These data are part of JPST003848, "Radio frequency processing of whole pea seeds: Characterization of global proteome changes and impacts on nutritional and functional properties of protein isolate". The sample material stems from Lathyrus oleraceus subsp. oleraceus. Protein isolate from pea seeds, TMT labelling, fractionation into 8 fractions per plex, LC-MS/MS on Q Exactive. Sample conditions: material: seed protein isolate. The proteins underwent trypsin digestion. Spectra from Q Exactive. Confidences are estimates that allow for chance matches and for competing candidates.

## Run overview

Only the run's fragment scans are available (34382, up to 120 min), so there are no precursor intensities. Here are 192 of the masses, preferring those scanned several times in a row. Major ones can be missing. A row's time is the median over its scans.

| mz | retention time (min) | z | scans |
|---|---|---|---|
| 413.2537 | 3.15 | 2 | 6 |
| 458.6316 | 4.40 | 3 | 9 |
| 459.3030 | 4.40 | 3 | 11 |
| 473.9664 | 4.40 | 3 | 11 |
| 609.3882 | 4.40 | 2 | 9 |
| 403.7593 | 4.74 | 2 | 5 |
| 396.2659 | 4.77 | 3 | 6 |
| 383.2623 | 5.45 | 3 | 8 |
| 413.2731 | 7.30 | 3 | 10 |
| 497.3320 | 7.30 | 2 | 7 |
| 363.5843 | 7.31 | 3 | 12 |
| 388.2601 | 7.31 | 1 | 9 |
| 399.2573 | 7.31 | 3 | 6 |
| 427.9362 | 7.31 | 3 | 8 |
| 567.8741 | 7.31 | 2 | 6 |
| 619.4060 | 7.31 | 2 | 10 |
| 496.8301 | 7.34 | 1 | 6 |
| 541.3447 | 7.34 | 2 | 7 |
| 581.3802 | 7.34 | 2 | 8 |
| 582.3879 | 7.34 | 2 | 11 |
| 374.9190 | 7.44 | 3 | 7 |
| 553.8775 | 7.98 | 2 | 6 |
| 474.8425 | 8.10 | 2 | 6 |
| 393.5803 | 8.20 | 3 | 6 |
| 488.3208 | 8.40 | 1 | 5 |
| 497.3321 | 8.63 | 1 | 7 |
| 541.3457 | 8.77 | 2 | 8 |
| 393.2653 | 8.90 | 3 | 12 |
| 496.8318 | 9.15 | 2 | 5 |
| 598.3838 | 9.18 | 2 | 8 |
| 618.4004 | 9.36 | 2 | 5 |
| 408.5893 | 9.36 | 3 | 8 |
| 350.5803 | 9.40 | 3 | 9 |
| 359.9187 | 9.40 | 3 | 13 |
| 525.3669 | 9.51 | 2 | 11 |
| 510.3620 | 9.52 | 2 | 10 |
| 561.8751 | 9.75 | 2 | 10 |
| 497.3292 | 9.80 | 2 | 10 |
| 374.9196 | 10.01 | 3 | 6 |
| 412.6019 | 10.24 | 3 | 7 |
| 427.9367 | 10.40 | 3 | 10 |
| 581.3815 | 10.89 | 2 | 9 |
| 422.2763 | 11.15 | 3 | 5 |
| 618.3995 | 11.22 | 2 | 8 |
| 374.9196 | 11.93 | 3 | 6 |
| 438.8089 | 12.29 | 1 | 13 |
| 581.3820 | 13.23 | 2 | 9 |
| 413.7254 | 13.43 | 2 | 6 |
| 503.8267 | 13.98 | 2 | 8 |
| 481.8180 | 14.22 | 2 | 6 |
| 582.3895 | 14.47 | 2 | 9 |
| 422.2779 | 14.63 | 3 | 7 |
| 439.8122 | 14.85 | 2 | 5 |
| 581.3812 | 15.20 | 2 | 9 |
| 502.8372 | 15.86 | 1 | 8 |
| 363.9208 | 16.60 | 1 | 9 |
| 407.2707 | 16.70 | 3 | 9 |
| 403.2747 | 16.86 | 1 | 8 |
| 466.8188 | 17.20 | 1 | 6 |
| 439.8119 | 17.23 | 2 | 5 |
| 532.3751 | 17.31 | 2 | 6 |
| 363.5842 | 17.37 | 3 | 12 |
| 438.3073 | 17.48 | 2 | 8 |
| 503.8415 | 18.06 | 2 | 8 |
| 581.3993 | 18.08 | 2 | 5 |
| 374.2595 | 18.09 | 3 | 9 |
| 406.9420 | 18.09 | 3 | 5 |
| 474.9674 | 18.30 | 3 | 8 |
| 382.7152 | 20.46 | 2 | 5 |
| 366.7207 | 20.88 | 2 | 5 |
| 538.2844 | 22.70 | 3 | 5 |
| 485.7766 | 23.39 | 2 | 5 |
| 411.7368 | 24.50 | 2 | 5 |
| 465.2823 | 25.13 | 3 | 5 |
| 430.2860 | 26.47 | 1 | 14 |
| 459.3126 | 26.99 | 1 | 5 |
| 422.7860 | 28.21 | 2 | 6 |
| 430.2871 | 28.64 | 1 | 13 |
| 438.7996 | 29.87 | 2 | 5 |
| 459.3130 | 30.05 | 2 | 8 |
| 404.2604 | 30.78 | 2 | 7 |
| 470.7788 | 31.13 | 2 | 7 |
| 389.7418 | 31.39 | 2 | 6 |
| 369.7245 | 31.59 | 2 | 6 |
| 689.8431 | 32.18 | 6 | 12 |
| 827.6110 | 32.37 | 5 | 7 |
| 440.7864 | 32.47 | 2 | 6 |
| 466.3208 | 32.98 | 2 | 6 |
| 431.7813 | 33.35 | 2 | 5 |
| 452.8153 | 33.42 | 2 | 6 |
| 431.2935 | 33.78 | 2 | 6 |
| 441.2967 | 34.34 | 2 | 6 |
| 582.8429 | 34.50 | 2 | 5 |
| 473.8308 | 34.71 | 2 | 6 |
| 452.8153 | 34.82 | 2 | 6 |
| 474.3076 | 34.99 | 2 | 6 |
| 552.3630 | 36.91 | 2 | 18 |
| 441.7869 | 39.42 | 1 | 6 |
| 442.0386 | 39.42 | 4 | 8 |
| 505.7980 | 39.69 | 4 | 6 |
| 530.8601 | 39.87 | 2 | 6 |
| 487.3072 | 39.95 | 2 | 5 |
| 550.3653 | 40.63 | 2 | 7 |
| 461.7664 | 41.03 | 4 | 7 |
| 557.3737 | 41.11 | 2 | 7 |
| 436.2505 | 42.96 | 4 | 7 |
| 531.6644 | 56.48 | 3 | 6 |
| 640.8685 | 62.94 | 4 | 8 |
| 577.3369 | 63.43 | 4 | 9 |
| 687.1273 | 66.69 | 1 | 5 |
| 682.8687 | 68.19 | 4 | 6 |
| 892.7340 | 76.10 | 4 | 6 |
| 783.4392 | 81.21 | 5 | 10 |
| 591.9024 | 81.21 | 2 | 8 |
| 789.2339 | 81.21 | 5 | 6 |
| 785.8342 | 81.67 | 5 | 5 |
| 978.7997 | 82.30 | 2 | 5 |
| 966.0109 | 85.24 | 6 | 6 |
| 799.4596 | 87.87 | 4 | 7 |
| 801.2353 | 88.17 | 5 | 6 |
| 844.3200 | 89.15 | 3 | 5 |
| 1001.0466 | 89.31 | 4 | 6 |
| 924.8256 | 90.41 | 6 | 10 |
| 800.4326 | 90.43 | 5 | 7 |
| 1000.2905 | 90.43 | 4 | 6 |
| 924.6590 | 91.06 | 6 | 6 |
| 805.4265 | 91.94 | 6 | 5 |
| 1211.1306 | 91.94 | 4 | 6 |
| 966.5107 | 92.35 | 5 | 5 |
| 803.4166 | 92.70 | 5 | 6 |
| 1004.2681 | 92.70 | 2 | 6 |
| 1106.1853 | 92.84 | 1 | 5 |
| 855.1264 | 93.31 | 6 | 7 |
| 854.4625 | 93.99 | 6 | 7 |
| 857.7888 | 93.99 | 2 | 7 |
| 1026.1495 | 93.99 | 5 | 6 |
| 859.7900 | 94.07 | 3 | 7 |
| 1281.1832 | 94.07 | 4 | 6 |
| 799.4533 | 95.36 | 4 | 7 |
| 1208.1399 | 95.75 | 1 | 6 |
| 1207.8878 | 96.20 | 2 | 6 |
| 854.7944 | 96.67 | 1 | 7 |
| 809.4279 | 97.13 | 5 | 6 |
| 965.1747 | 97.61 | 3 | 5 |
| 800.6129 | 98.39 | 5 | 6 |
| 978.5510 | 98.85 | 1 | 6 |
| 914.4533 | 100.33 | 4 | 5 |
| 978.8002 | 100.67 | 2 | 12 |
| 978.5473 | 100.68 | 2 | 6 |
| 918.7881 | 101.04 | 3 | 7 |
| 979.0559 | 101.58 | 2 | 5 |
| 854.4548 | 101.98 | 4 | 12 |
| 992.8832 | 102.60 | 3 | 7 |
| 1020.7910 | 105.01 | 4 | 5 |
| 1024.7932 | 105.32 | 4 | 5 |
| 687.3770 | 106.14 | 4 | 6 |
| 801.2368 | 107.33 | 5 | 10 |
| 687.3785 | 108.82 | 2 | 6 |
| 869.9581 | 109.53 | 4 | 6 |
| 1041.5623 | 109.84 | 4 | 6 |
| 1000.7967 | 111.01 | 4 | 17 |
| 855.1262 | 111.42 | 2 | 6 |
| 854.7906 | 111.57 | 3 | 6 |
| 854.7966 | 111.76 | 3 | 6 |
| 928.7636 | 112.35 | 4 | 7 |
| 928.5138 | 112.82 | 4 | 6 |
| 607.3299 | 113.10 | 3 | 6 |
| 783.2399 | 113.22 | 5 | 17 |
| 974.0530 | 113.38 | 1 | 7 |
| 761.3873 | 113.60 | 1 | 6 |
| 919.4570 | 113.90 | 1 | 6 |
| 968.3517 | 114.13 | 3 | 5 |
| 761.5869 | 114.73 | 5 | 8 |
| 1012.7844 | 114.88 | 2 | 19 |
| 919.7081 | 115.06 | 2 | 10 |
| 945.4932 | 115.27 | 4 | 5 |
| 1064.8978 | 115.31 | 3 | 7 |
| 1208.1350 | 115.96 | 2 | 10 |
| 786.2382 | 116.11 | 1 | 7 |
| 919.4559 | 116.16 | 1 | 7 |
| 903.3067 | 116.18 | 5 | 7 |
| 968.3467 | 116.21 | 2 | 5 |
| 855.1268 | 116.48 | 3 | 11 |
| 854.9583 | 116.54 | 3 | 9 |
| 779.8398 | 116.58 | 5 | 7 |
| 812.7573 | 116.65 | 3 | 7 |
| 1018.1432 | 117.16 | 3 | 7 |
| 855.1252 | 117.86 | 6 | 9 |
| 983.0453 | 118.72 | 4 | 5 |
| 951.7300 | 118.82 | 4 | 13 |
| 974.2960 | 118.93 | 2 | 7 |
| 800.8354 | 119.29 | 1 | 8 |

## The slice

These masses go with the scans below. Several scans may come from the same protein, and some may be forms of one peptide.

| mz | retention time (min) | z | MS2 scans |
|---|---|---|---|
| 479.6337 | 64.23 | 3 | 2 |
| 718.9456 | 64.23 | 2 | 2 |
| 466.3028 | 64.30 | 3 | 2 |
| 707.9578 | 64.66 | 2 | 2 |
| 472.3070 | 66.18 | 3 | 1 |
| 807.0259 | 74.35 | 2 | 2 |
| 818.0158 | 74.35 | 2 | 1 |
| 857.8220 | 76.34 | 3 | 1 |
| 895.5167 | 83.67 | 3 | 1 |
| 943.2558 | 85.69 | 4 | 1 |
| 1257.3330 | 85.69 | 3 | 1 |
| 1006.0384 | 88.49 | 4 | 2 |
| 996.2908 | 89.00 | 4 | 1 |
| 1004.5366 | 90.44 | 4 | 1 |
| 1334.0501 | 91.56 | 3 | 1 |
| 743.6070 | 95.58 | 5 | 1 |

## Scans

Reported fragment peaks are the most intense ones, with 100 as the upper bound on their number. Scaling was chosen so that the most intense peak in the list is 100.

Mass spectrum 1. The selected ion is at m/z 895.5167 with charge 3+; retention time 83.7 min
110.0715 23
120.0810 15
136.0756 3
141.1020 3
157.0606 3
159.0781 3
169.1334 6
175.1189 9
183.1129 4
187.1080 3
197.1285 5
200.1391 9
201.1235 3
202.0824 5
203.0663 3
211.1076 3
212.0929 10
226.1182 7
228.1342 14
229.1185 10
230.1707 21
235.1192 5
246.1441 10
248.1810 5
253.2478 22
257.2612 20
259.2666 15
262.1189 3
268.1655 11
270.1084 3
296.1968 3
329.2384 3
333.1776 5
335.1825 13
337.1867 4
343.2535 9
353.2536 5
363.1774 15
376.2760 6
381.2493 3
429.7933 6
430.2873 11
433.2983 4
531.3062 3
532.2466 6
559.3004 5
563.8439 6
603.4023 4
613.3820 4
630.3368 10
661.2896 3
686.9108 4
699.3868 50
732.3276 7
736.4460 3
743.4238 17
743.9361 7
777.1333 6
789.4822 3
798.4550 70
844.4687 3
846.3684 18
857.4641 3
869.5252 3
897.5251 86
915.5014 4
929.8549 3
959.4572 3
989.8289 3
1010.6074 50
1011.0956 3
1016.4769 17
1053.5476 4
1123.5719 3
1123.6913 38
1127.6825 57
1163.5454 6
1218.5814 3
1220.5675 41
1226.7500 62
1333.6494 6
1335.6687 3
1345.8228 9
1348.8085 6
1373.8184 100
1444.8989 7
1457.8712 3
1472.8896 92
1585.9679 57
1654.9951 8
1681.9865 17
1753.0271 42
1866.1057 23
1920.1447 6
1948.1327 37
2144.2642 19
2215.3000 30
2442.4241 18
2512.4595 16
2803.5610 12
Interpretation: [TMT6plex]-LSPGDVVIIPAGHPVAITASSNLNL - 99%
Protein: Convicilin (cvc, Q9M3X6)
Labelled peaks: imm(H) (110.0715), int. PAG (226.1182), y2-H2O (228.1342), y2-NH3 (229.1185), tag ion (230.1707), y2 (246.1441), int. PVA (268.1655), int. PGD (270.1084), b1 (343.2535), int. PAGH (363.1774), int. PVAI (381.2493), b2 (430.2873), int. PAGHPV (559.3004), b5 (699.3868), b6 (798.4550), a7 (869.5252), b7 (897.5251), b8 (1010.6074), b9 (1123.6913), b12 (1348.8085), b15 (1681.9865), b16 (1753.0271), b17 (1866.1057)

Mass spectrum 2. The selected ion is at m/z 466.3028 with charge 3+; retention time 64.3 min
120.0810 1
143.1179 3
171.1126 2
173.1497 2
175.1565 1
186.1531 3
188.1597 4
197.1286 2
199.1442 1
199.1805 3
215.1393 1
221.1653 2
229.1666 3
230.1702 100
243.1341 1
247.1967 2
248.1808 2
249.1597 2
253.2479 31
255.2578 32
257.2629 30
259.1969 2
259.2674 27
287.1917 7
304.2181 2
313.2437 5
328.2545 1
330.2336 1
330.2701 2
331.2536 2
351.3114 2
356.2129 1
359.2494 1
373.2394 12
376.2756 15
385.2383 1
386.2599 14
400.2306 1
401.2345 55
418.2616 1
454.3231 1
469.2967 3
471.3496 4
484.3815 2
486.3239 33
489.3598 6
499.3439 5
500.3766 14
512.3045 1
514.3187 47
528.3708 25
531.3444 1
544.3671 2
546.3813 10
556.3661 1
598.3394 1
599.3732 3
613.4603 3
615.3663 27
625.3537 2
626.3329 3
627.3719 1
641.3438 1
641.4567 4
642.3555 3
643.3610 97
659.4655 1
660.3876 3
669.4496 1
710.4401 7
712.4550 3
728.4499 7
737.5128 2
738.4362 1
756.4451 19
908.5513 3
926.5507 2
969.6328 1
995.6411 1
Interpretation: no reliable match

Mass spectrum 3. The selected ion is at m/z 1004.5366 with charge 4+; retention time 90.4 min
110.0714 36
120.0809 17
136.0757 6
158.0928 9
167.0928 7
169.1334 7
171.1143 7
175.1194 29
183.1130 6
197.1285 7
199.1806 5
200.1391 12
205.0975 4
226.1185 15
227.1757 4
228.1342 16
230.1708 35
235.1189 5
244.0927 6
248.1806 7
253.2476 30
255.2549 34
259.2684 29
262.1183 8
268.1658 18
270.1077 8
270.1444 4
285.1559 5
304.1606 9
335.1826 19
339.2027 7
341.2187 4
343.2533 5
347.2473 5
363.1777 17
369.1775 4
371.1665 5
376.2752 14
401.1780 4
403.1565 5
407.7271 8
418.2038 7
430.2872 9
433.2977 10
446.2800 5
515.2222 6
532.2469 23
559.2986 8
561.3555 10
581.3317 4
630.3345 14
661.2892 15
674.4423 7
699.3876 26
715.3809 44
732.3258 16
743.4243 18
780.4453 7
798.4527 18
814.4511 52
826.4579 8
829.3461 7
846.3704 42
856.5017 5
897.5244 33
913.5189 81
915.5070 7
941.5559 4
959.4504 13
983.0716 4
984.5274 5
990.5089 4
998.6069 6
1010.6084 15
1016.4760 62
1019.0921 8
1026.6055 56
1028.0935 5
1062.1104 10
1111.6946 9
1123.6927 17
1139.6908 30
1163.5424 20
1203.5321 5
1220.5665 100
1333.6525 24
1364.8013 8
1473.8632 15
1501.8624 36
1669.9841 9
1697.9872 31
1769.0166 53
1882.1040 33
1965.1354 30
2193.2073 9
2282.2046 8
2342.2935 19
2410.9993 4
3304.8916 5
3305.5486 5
Interpretation: [TMT6plex]-LSP[Oxidation]GDVVIIPAGHPVAITASSNLNLLGFGINAENNER - 70%
Protein: Convicilin (cvc, Q9M3X6), if the peptide is right
Labelled peaks: imm(H) (110.0714), imm(F) (120.0809), y1-NH3 (158.0928), int. PV-CO (169.1334), int. VA (171.1143), y1 (175.1194), int. PV (197.1285), int. II-CO (199.1806), int. NL-CO (200.1391), int. GF (205.0975), int. PAG (226.1185), int. II (227.1757), int. NL (228.1342), tag ion (230.1708), int. HP (235.1189), int. EN (244.0927), int. GFG (262.1183), int. PVA (268.1658), int. GIN (285.1559), y2 (304.1606), int. IPAG (339.2027), int. LNL (341.2187), b1 (343.2533), int. PAGH (363.1777), y3-NH3 (401.1780), y3 (418.2038), b2 (430.2872), y4-NH3 (515.2222), y4 (532.2469), int. PAGHPV (559.2986), y5 (661.2892), b5 (715.3809), y6 (732.3258), b6 (814.4511), y7-NH3 (829.3461), y7 (846.3704), b7 (913.5189), b17^2+ (941.5559), y8 (959.4504), b18-H2O^2+ (983.0716), a8 (998.6069), y9 (1016.4760), b8 (1026.6055), b20-H2O^2+ (1062.1104), a9 (1111.6946), b9 (1139.6908), y10 (1163.5424), y11-NH3 (1203.5321), y11 (1220.5665), y12 (1333.6525), b12 (1364.8013), a13 (1473.8632), b13 (1501.8624), a15 (1669.9841), b15 (1697.9872), b16 (1769.0166), b17 (1882.1040), b18-H2O (1965.1354), b22 (2342.2935)

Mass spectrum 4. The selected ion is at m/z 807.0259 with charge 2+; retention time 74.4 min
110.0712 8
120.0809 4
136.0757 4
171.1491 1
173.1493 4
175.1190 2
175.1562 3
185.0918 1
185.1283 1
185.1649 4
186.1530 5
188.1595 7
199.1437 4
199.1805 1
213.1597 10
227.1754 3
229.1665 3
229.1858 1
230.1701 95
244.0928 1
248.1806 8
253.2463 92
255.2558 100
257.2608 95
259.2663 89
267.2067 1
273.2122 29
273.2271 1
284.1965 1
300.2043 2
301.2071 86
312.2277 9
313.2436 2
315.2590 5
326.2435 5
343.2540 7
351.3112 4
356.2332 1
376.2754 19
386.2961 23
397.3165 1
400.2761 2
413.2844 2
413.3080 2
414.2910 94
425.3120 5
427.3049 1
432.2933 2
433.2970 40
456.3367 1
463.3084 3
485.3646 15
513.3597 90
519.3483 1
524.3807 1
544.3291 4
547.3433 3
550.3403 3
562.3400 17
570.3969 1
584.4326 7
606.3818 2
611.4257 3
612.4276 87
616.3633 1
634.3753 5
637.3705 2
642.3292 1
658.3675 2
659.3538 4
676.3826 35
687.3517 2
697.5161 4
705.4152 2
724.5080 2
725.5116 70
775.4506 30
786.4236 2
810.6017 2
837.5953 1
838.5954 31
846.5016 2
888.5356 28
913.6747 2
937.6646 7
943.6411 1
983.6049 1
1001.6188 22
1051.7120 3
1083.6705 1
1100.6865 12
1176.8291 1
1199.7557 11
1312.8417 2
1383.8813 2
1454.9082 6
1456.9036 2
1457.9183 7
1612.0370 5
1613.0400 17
Interpretation: [TMT6plex]-AIVVLLVNEGK[TMT6plex] - 99%
Protein: Convicilin (cvc, Q9M3X6)
Labelled peaks: int. VV-CO (171.1491), int. IV-CO (185.1649), int. VV (199.1437), int. LL-CO (199.1805), int. IV (213.1597), int. LL (227.1754), tag ion (230.1701), int. NE (244.0928), a1 (273.2122), b1 (301.2071), int. IVV (312.2277), int. VLL (326.2435), y1 (376.2754), a2 (386.2961), b2 (414.2910), int. IVVL (425.3120), y2 (433.2970), a3 (485.3646), b3 (513.3597), y3-H2O (544.3291), y3 (562.3400), a4 (584.4326), b4 (612.4276), y4-H2O (658.3675), y4-NH3 (659.3538), y4 (676.3826), a5 (697.5161), b5 (725.5116), y5 (775.4506), a6 (810.6017), b6 (838.5954), y6 (888.5356), b7 (937.6646), y7-H2O (983.6049), y7 (1001.6188), b8 (1051.7120), y8-NH3 (1083.6705), y8 (1100.6865), y9 (1199.7557), y10 (1312.8417), prec (1613.0400)

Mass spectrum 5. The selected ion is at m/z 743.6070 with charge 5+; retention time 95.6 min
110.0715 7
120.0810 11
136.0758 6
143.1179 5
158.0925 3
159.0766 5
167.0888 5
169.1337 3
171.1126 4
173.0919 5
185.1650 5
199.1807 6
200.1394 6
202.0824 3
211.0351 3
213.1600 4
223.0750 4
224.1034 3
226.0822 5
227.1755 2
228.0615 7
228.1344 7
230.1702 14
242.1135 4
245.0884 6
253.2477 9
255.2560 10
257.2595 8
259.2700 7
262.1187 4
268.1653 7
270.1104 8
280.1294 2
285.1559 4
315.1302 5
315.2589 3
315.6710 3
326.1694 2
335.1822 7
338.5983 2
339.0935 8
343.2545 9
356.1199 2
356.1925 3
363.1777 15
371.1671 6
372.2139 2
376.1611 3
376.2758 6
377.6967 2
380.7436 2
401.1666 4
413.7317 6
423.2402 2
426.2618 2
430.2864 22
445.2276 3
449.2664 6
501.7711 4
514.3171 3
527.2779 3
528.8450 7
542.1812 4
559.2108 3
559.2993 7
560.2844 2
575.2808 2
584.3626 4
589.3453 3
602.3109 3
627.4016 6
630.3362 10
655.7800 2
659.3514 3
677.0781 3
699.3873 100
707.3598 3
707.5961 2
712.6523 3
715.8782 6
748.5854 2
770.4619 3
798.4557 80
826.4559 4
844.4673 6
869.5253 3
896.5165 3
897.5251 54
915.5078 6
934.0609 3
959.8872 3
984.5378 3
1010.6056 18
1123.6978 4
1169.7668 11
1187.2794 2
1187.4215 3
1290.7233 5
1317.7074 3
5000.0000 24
Compared with scan 1, this peptide measures about 1029.47 Da heavier. Shared peaks include that scan's b1, b2, b5, b6, b7, b8 and b9.
Interpretation: [TMT6plex]-LSPGDVVIIPAGHPVAITASSNLNLLGFGINAENN - 60%
Protein: Convicilin (cvc, Q9M3X6), if the peptide is right
Labelled peaks: imm(H) (110.0715), imm(F) (120.0810), int. VA-CO (143.1179), int. AS (159.0766), int. VA (171.1126), int. TA (173.0919), int. VI-CO (185.1650), int. II-CO (199.1807), int. NL-CO (200.1394), int. SN (202.0824), int. VI (213.1600), int. SPG-H2O (224.1034), int. II (227.1755), int. NL (228.1344), tag ion (230.1702), int. SPG (242.1135), int. GFG (262.1187), int. PVA (268.1653), int. PGD (270.1104), int. GIN (285.1559), int. NAE (315.1302), a1 (315.2589), b1 (343.2545), int. GINA (356.1925), int. PAGH (363.1777), b2 (430.2864), int. PAGHPV (559.2993), b4 (584.3626), b5 (699.3873), a6 (770.4619), b6 (798.4557), a7 (869.5253), b7 (897.5251), b8 (1010.6056), b9 (1123.6978)

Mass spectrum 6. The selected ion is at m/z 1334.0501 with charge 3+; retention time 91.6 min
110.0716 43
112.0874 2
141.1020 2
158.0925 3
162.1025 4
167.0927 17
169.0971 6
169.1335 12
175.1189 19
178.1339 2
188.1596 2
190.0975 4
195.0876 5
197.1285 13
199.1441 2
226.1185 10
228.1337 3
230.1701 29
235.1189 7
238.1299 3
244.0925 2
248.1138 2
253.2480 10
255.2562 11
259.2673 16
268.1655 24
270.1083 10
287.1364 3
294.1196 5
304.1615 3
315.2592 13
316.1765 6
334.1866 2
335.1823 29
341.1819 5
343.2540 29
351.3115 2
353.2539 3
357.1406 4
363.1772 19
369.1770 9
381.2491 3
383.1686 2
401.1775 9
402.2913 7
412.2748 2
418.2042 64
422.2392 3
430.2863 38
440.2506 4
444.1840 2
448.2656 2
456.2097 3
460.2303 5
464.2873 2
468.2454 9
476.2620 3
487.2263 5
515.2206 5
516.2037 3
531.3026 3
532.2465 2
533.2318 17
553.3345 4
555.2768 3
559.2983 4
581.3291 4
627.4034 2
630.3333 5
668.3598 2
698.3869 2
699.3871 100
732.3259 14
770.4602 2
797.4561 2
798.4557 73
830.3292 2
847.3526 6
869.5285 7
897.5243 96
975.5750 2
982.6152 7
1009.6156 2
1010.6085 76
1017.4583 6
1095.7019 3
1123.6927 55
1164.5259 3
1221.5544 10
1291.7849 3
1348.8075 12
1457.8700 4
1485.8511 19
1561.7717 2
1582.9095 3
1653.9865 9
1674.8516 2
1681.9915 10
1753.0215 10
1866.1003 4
Against scan 1, this peptide measures about 1315.60 Da heavier. The peaks in common include scan 1's b6, b7, b8, b9, b12, b15, b16 and b17. Shifted by that mass: scan 1's y2 to 1561.7717 (y14 here).
Interpretation: [TMT6plex]-LSPGDVVIIPAGHPVAITASSNLNLLGFGINAEN[Deamidated]NER - 75% / [TMT6plex]-LSPGDVVIIPAGHPVAITASSNLNLLGFGIN[Deamidated]AENNER - 25%
Localization is not certain.
Protein: Convicilin (cvc, Q9M3X6)
Labelled peaks for the first candidate: imm(H) (110.0716), imm(R-NH3) (112.0874), int. PA-CO (141.1020), y1-NH3 (158.0925), int. GH-CO (167.0927), int. PA (169.0971), int. PV-CO (169.1335), y1 (175.1189), int. GH (195.0876), int. PV (197.1285), int. VV (199.1441), int. PAG (226.1185), int. NL (228.1337), tag ion (230.1701), int. HP (235.1189), int. NE (244.0925), int. PVA (268.1655), int. PGD (270.1083), y2-NH3 (287.1364), y2 (304.1615), a1 (315.2592), int. HPV (334.1866), b1 (343.2540), int. SPGD (357.1406), int. PAGH (363.1772), int. PGDV (369.1770), int. PVAI (381.2491), y3-NH3 (401.1775), a2 (402.2913), b2-H2O (412.2748), y3 (418.2042), b2 (430.2863), int. PAGHP (460.2303), int. PGDVV (468.2454), y4-H2O (515.2206), y4-NH3 (516.2037), y4 (533.2318), int. PVAITA (553.3345), int. PAGHPV (559.2983), int. PGDVVI (581.3291), b5 (699.3871), a6 (770.4602), b6 (798.4557), y7-NH3 (830.3292), y7 (847.3526), a7 (869.5285), b7 (897.5243), a8 (982.6152), b8 (1010.6085), y9 (1017.4583), a9 (1095.7019), b9 (1123.6927), y10 (1164.5259), y11 (1221.5544), b11 (1291.7849), b12 (1348.8075), a13 (1457.8700), b13 (1485.8511), y14 (1561.7717), b14 (1582.9095), a15 (1653.9865), y15 (1674.8516), b15 (1681.9915), b16 (1753.0215), b17 (1866.1003)

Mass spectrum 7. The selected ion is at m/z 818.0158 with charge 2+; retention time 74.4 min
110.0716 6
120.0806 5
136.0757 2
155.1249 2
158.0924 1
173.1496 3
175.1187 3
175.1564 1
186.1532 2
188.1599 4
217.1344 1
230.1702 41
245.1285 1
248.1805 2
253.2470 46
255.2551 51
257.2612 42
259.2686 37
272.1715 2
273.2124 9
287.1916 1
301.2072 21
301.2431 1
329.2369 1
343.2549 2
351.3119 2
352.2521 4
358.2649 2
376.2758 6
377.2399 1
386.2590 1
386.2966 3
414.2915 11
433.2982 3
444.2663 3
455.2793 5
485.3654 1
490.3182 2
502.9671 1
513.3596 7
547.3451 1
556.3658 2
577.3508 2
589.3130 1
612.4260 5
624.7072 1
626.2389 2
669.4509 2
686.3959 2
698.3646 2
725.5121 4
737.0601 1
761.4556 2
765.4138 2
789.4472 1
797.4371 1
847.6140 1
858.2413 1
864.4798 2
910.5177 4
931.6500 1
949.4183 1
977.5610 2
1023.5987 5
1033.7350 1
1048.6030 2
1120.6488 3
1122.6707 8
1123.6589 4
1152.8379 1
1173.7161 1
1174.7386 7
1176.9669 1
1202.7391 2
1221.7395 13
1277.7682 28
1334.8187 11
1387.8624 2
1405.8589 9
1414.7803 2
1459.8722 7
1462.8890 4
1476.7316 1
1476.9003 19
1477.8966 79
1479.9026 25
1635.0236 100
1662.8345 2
Relative to scan 4, this peptide measures about 21.98 Da heavier. Recurring here: scan 4's b1, b2, b3, b4, b5, y1 and y2. Moved by the same mass: scan 4's y4 to 698.3646, y5 to 797.4371, y6 to 910.5177, y7 to 1023.5987, y8 to 1122.6707.
Interpretation: [TMT6plex]-AIVVLLVNEGK[TMT6plex], carrying a sodium ion in place of a proton (+21.982 Da) at an undetermined site - 90%
Protein: Convicilin (cvc, Q9M3X6)
Labelled peaks: tag ion (230.1702), a1 (273.2124), b1 (301.2072), y1-H2O (358.2649), y1 (376.2758), a2 (386.2966), b2 (414.2915), y2 (433.2982), a3 (485.3654), b3 (513.3596), b4 (612.4260), y4 (698.3646), b5 (725.5121), y5 (797.4371), y6 (910.5177), y7 (1023.5987), y8 (1122.6707), a9 (1174.7386), b9 (1202.7391), y9 (1221.7395), y10 (1334.8187), prec (1635.0236)

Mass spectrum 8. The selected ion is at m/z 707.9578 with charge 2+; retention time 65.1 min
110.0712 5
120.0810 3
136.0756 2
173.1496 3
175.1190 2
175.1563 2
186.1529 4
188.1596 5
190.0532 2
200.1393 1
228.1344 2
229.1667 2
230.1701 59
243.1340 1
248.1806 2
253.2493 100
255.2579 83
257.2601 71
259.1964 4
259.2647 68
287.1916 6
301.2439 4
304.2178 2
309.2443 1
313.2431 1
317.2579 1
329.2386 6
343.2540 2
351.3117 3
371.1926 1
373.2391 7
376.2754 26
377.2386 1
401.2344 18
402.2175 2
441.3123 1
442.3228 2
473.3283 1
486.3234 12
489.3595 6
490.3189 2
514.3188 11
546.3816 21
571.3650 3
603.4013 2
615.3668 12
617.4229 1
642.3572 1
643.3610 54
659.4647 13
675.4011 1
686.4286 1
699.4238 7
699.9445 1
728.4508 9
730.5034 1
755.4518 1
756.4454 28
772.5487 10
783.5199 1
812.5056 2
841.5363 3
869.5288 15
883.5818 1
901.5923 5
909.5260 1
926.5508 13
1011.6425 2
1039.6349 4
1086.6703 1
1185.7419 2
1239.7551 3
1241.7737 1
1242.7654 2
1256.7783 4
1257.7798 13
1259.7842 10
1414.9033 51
Interpretation: [TMT6plex]-GNLELLGLK[TMT6plex] - 99%
Protein: Convicilin (cvc, Q9M3X6)
Labelled peaks: tag ion (230.1701), a1 (259.1964), b1 (287.1916), a2 (373.2391), y1 (376.2754), b2 (401.2344), a3 (486.3234), y2 (489.3595), b3 (514.3188), y3 (546.3816), a4 (615.3668), b4 (643.3610), y4 (659.4647), a5 (728.4508), b5 (756.4454), y5 (772.5487), a6 (841.5363), b6 (869.5288), y6-H2O (883.5818), y6 (901.5923), b7-NH3 (909.5260), b7 (926.5508), a8 (1011.6425), b8 (1039.6349), prec (1414.9033)

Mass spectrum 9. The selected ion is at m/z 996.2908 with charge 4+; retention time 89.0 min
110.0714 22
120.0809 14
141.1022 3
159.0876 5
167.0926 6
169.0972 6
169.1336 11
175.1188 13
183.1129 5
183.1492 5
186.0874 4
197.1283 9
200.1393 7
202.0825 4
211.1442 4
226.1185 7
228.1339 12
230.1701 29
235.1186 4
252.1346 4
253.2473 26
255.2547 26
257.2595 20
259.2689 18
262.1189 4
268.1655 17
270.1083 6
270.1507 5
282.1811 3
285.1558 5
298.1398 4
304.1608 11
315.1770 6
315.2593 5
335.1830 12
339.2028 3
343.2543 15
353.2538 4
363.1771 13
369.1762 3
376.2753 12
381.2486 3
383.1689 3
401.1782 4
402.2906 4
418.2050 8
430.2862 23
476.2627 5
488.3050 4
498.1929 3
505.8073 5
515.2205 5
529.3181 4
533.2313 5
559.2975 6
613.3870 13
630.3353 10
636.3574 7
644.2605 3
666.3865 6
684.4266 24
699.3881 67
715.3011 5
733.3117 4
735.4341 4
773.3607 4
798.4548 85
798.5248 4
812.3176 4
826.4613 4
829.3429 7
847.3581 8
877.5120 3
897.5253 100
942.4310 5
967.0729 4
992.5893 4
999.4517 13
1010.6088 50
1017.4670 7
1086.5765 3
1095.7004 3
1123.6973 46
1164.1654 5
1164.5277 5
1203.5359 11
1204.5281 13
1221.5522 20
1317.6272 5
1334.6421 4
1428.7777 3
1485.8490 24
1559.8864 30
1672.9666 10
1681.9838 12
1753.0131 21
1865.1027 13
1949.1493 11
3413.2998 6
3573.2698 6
Relative to scan 1, this peptide measures about 1297.61 Da heavier. The peaks in common include scan 1's b2, b5, b6, b7, b8, b9, b15 and b16.
Interpretation: [TMT6plex]-LSPGDVVIIPAGHPVAITASSNLNLLGFGINAEN[Ammonia-loss]NER - 65% / [TMT6plex]-LSPGDVVIIPAGHPVAITASSNLNLLGFGINAENN[Ammonia-loss]ER - 10%
Localization is not certain.
Protein: Convicilin (cvc, Q9M3X6), if the peptide is right
Labelled peaks for the first candidate: imm(H) (110.0714), imm(F) (120.0809), int. PA-CO (141.1022), int. PA (169.0972), int. PV-CO (169.1336), y1 (175.1188), int. IP-CO (183.1492), int. NA (186.0874), int. PV (197.1283), int. NL-CO (200.1393), int. SN (202.0825), int. IP (211.1442), int. PAG (226.1185), int. NL (228.1339), tag ion (230.1701), int. HP (235.1186), int. GFG (262.1189), int. PVA (268.1655), int. PGD (270.1083), int. IPA (282.1811), int. GIN (285.1558), y2 (304.1608), a1 (315.2593), int. IPAG (339.2028), b1 (343.2543), int. PAGH (363.1771), int. PGDV (369.1762), int. PVAI (381.2486), y3-NH3 (401.1782), a2 (402.2906), y3 (418.2050), b2 (430.2862), y4-NH3 (498.1929), y4 (515.2205), int. PAGHPV (559.2975), y5 (644.2605), b5 (699.3881), y6 (715.3011), b6 (798.4548), y7-NH3 (812.3176), y7 (829.3429), b7 (897.5253), y8 (942.4310), b8-H2O (992.5893), y9 (999.4517), b8 (1010.6088), a9 (1095.7004), b9 (1123.6973), y11 (1203.5359), b15 (1681.9838), b16 (1753.0131), b18-H2O (1949.1493)

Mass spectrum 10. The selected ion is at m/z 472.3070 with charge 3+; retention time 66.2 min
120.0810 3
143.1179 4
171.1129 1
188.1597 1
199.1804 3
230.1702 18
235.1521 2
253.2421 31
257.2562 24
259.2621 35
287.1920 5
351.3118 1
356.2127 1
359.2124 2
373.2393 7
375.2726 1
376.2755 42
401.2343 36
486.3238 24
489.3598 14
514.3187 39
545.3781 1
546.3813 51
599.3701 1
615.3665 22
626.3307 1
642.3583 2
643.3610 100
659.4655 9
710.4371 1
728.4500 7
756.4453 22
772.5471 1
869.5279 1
The same neutral mass as scan 8, at another charge. The peaks in common include that scan's b4, b5, b6, y1, y2, y3, y4 and y5.
Interpretation: [TMT6plex]-GNLELLGLK[TMT6plex] - 99%
Protein: Convicilin (cvc, Q9M3X6)
Labelled peaks: int. LG-CO (143.1179), int. LG (171.1129), tag ion (230.1702), b1 (287.1920), a2 (373.2393), y1 (376.2755), b2 (401.2343), a3 (486.3238), y2 (489.3598), b3 (514.3187), y3 (546.3813), a4 (615.3665), b4-NH3 (626.3307), b4 (643.3610), y4 (659.4655), a5 (728.4500), b5 (756.4453), y5 (772.5471), b6 (869.5279)

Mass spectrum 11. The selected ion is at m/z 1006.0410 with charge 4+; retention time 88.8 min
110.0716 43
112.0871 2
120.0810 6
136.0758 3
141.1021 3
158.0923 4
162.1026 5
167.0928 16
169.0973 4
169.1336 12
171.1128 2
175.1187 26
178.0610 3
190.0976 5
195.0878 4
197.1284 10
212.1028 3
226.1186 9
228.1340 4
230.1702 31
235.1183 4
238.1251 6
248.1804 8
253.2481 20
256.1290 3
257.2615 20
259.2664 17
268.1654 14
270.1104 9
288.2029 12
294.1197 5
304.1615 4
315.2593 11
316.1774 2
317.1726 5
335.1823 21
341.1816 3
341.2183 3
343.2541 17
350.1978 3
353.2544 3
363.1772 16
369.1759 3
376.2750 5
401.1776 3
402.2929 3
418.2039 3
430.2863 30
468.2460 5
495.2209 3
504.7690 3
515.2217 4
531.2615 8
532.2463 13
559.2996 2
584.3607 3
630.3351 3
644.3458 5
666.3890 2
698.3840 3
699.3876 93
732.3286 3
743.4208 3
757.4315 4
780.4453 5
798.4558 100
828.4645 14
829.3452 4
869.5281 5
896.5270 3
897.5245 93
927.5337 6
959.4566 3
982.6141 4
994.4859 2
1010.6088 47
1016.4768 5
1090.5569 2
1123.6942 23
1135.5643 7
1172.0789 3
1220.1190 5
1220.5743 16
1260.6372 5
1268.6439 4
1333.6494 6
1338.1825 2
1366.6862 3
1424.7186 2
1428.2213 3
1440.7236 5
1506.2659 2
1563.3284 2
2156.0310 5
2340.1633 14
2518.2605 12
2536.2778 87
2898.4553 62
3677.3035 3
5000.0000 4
Interpretation: unidentified

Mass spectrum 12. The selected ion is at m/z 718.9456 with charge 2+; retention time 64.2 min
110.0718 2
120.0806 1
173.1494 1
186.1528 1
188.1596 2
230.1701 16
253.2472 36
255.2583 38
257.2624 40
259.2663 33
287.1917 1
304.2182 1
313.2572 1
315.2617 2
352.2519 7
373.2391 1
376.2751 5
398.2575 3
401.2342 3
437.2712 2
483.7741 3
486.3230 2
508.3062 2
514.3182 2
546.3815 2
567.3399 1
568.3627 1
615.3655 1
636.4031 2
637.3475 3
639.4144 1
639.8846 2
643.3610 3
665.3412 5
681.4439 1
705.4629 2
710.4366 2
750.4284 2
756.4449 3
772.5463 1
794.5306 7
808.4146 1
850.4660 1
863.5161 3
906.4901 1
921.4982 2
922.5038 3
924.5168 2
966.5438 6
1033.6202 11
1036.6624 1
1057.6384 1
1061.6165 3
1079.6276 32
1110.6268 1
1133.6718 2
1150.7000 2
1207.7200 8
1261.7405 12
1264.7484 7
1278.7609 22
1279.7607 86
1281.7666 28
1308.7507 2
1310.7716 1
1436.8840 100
Interpretation: not identified

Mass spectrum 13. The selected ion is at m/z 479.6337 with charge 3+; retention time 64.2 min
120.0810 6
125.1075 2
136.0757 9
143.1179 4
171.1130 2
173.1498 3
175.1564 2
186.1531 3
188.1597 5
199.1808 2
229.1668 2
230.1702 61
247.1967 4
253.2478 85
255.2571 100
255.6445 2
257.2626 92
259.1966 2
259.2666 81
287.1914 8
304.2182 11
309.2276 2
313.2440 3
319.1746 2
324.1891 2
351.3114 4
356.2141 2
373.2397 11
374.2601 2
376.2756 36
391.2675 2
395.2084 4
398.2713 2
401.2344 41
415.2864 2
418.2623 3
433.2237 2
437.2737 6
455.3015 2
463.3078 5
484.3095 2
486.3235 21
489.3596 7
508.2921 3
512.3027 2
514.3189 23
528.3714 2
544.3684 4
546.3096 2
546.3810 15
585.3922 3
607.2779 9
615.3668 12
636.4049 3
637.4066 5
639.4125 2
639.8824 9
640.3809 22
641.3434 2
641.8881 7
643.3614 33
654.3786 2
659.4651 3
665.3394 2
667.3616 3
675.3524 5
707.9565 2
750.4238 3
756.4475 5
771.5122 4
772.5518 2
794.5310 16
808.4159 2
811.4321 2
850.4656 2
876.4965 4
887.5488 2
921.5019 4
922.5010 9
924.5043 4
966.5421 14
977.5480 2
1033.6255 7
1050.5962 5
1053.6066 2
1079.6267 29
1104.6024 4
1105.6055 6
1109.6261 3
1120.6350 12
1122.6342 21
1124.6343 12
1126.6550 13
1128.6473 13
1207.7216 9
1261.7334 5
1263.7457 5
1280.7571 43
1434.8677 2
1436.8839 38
Against scan 8, the neutral mass is about 21.98 Da heavier. Recurring here: that scan's b1, b2, b3, y1, y2, y3, y4 and y5. Shifted by that mass: scan 8's b4 to 665.3394.
Interpretation: [TMT6plex]-GNLELLGLK[TMT6plex], carrying a sodium ion in place of a proton (+21.982 Da) at an undetermined site - 90%
Protein: Convicilin (cvc, Q9M3X6)
Labelled peaks: tag ion (230.1702), a1 (259.1966), b1 (287.1914), a2 (373.2397), y1 (376.2756), b2 (401.2344), a3 (486.3235), y2 (489.3596), b3 (514.3189), y3-H2O (528.3714), y3 (546.3810), y4 (659.4651), b4 (665.3394), y5 (772.5518), prec (1436.8839)

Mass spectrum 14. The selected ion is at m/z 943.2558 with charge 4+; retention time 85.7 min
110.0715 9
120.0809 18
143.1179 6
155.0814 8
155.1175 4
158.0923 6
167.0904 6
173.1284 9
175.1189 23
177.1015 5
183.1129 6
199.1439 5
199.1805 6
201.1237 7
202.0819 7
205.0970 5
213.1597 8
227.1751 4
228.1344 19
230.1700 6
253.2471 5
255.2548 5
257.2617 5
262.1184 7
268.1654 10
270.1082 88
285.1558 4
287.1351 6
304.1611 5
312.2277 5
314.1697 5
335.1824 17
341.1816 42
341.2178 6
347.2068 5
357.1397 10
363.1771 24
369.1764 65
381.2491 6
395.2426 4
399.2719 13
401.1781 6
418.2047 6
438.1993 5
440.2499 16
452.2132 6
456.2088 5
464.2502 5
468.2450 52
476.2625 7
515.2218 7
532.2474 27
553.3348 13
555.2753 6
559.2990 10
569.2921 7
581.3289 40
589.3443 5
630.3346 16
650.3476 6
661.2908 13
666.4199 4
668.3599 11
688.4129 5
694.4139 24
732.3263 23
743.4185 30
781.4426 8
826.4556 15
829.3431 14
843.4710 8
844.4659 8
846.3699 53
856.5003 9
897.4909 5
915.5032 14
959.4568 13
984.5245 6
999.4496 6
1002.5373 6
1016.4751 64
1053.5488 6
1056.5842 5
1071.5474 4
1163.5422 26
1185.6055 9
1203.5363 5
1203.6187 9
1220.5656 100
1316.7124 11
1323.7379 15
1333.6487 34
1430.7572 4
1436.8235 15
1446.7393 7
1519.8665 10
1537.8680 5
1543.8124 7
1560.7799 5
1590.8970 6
Interpretation: LSPGDVVIIPAGHPVAITASSNLNLLGFGINAENNER - 99%
Protein: Convicilin (cvc, Q9M3X6)
Labelled peaks: imm(H) (110.0715), imm(F) (120.0809), y1-NH3 (158.0923), a2 (173.1284), y1 (175.1189), b2-H2O (183.1129), b2 (201.1237), int. GFG (262.1184), int. PVA (268.1654), int. PGD (270.1082), int. GIN (285.1558), y2-NH3 (287.1351), y2 (304.1611), int. VVI (312.2277), int. DVV (314.1697), int. LNL (341.2178), int. SPGD (357.1397), int. PAGH (363.1771), int. PGDV (369.1764), int. PVAI (381.2491), y3-NH3 (401.1781), y3 (418.2047), b5-H2O (452.2132), int. PGDVV (468.2450), y4-NH3 (515.2218), y4 (532.2474), int. PVAITA (553.3348), int. PAGHPV (559.2990), b6 (569.2921), int. PGDVVI (581.3289), b7-H2O (650.3476), y5 (661.2908), b7 (668.3599), y6 (732.3263), b8 (781.4426), y7-NH3 (829.3431), y7 (846.3699), y8 (959.4568), y9-NH3 (999.4496), y9 (1016.4751), y10 (1163.5422), y11-NH3 (1203.5363), y11 (1220.5656), y12 (1333.6487), y13 (1446.7393), y14 (1560.7799)

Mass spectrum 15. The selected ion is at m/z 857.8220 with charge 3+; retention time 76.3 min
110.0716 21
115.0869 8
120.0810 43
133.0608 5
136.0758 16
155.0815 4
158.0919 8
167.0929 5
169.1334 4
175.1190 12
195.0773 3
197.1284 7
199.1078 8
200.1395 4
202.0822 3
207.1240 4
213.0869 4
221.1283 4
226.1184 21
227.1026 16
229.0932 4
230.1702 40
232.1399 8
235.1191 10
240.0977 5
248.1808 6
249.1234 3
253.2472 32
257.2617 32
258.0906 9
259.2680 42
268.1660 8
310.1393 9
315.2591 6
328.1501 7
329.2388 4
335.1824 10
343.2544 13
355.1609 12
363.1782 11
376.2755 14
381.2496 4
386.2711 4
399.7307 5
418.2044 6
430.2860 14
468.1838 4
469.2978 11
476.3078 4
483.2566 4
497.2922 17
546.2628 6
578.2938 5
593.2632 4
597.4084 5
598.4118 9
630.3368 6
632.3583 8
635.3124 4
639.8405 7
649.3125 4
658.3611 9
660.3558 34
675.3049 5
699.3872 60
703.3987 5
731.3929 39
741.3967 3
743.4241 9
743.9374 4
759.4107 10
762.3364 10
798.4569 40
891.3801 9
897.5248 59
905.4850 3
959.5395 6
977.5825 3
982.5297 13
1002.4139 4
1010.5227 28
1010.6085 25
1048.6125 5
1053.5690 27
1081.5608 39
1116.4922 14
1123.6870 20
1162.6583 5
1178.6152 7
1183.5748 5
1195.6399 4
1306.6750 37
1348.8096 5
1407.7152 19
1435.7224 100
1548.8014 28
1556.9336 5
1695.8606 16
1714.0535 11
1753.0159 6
Against scan 1, this peptide measures about 113.08 Da lighter. The peaks in common include that scan's b2, b5, b6, b7, b8, b9, b12 and b16. Moved by the same mass: that scan's y2 to 133.0608 (y1 here).
Interpretation: [TMT6plex]-LSPGDVVIIPAGHPVAITASSNLN - 90%
Protein: Convicilin (cvc, Q9M3X6)
Labelled peaks: imm(H) (110.0716), y1 (133.0608), int. PAG (226.1184), tag ion (230.1702), int. PVA (268.1660), a1 (315.2591), b1 (343.2544), int. PAGH (363.1782), int. PVAI (381.2496), b2 (430.2860), b5 (699.3872), b6 (798.4569), b7 (897.5248), b8 (1010.6085), b9 (1123.6870), b12 (1348.8096), b16 (1753.0159)

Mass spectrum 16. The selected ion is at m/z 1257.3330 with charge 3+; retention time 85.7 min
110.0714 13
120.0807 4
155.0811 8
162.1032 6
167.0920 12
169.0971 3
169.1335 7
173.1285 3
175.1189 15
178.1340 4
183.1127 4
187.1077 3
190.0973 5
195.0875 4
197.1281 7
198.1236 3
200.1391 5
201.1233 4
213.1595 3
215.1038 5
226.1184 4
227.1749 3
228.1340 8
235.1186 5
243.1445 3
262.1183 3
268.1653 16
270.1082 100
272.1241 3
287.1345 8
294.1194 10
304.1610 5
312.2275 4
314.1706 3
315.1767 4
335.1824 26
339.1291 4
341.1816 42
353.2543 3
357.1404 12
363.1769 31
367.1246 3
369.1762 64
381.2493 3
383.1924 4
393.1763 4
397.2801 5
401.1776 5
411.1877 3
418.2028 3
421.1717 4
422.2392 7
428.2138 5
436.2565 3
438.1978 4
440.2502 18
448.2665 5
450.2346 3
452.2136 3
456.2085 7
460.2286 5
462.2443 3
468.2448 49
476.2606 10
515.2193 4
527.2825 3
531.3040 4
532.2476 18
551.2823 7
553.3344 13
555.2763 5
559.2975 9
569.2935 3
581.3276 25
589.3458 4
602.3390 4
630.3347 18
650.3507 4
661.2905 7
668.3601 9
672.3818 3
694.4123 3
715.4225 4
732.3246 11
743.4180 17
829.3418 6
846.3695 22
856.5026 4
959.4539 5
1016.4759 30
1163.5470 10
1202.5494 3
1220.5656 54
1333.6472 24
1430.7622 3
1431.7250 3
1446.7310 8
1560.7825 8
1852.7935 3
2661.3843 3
Same neutral mass as scan 14, in a different charge state and at about the same time. Shared peaks include scan 14's y7, y8, y9, y10, y11, y12, y13 and y14.
Interpretation: LSPGDVVIIPAGHPVAITASSNLNLLGFGINAENNER - 90%
Protein: Convicilin (cvc, Q9M3X6)
Labelled peaks: imm(H) (110.0714), imm(F) (120.0807), a2 (173.1285), y1 (175.1189), b2-H2O (183.1127), b2 (201.1233), int. PAG (226.1184), int. GFG (262.1183), int. PVA (268.1653), int. PGD (270.1082), int. GDV (272.1241), y2-NH3 (287.1345), y2 (304.1610), int. VVI (312.2275), int. DVV (314.1706), int. SPGD (357.1404), int. PAGH (363.1769), int. PGDV (369.1762), int. PVAI (381.2493), y3-NH3 (401.1776), y3 (418.2028), int. INAE (428.2138), b5-H2O (452.2136), int. PAGHP (460.2286), int. PGDVV (468.2448), y4-NH3 (515.2193), y4 (532.2476), b6-H2O (551.2823), int. PVAITA (553.3344), int. PAGHPV (559.2975), b6 (569.2935), int. PGDVVI (581.3276), b7-H2O (650.3507), y5 (661.2905), b7 (668.3601), y6 (732.3246), y7-NH3 (829.3418), y7 (846.3695), y8 (959.4539), y9 (1016.4759), y10 (1163.5470), y11-H2O (1202.5494), y11 (1220.5656), y12 (1333.6472), y13 (1446.7310), y14 (1560.7825)

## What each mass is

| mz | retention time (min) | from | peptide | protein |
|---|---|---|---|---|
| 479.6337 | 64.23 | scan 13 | [TMT6plex]-GNLELLGLK[TMT6plex] and a sodium ion in place of a proton (+21.982 Da), position not fixed by the fragments | cvc |
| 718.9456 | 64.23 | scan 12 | unlabelled | - |
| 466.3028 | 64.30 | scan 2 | unlabelled | - |
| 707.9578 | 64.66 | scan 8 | [TMT6plex]-GNLELLGLK[TMT6plex] | cvc |
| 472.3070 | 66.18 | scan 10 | [TMT6plex]-GNLELLGLK[TMT6plex] | cvc |
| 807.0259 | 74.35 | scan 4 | [TMT6plex]-AIVVLLVNEGK[TMT6plex] | cvc |
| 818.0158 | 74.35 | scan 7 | [TMT6plex]-AIVVLLVNEGK[TMT6plex] plus a sodium ion in place of a proton (+21.982 Da), site not determined | cvc |
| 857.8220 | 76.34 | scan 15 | [TMT6plex]-LSPGDVVIIPAGHPVAITASSNLN | cvc |
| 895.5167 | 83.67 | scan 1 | [TMT6plex]-LSPGDVVIIPAGHPVAITASSNLNL | cvc |
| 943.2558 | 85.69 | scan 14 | LSPGDVVIIPAGHPVAITASSNLNLLGFGINAENNER | cvc |
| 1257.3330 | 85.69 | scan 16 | LSPGDVVIIPAGHPVAITASSNLNLLGFGINAENNER | cvc |
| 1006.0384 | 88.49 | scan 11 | unlabelled | - |
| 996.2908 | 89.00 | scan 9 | [TMT6plex]-LSPGDVVIIPAGHPVAITASSNLNLLGFGINAEN[Ammonia-loss]NER (uncertain) | cvc, if the peptide is right |
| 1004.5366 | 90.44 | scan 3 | [TMT6plex]-LSP[Oxidation]GDVVIIPAGHPVAITASSNLNLLGFGINAENNER (uncertain) | cvc, if the peptide is right |
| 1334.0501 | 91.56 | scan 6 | [TMT6plex]-LSPGDVVIIPAGHPVAITASSNLNLLGFGINAEN[Deamidated]NER (site uncertain) | cvc |
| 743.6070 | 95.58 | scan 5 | [TMT6plex]-LSPGDVVIIPAGHPVAITASSNLNLLGFGINAENN (uncertain) | cvc, if the peptide is right |

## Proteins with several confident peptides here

- Scans 1, 4, 6, 7, 8, 10, 13, 14, 15 and 16: 5 peptides of Convicilin (cvc, Q9M3X6). These scans cover residues 466-485 and 508-544 of its 613 residues. Scans 3, 5 and 9 may belong here too.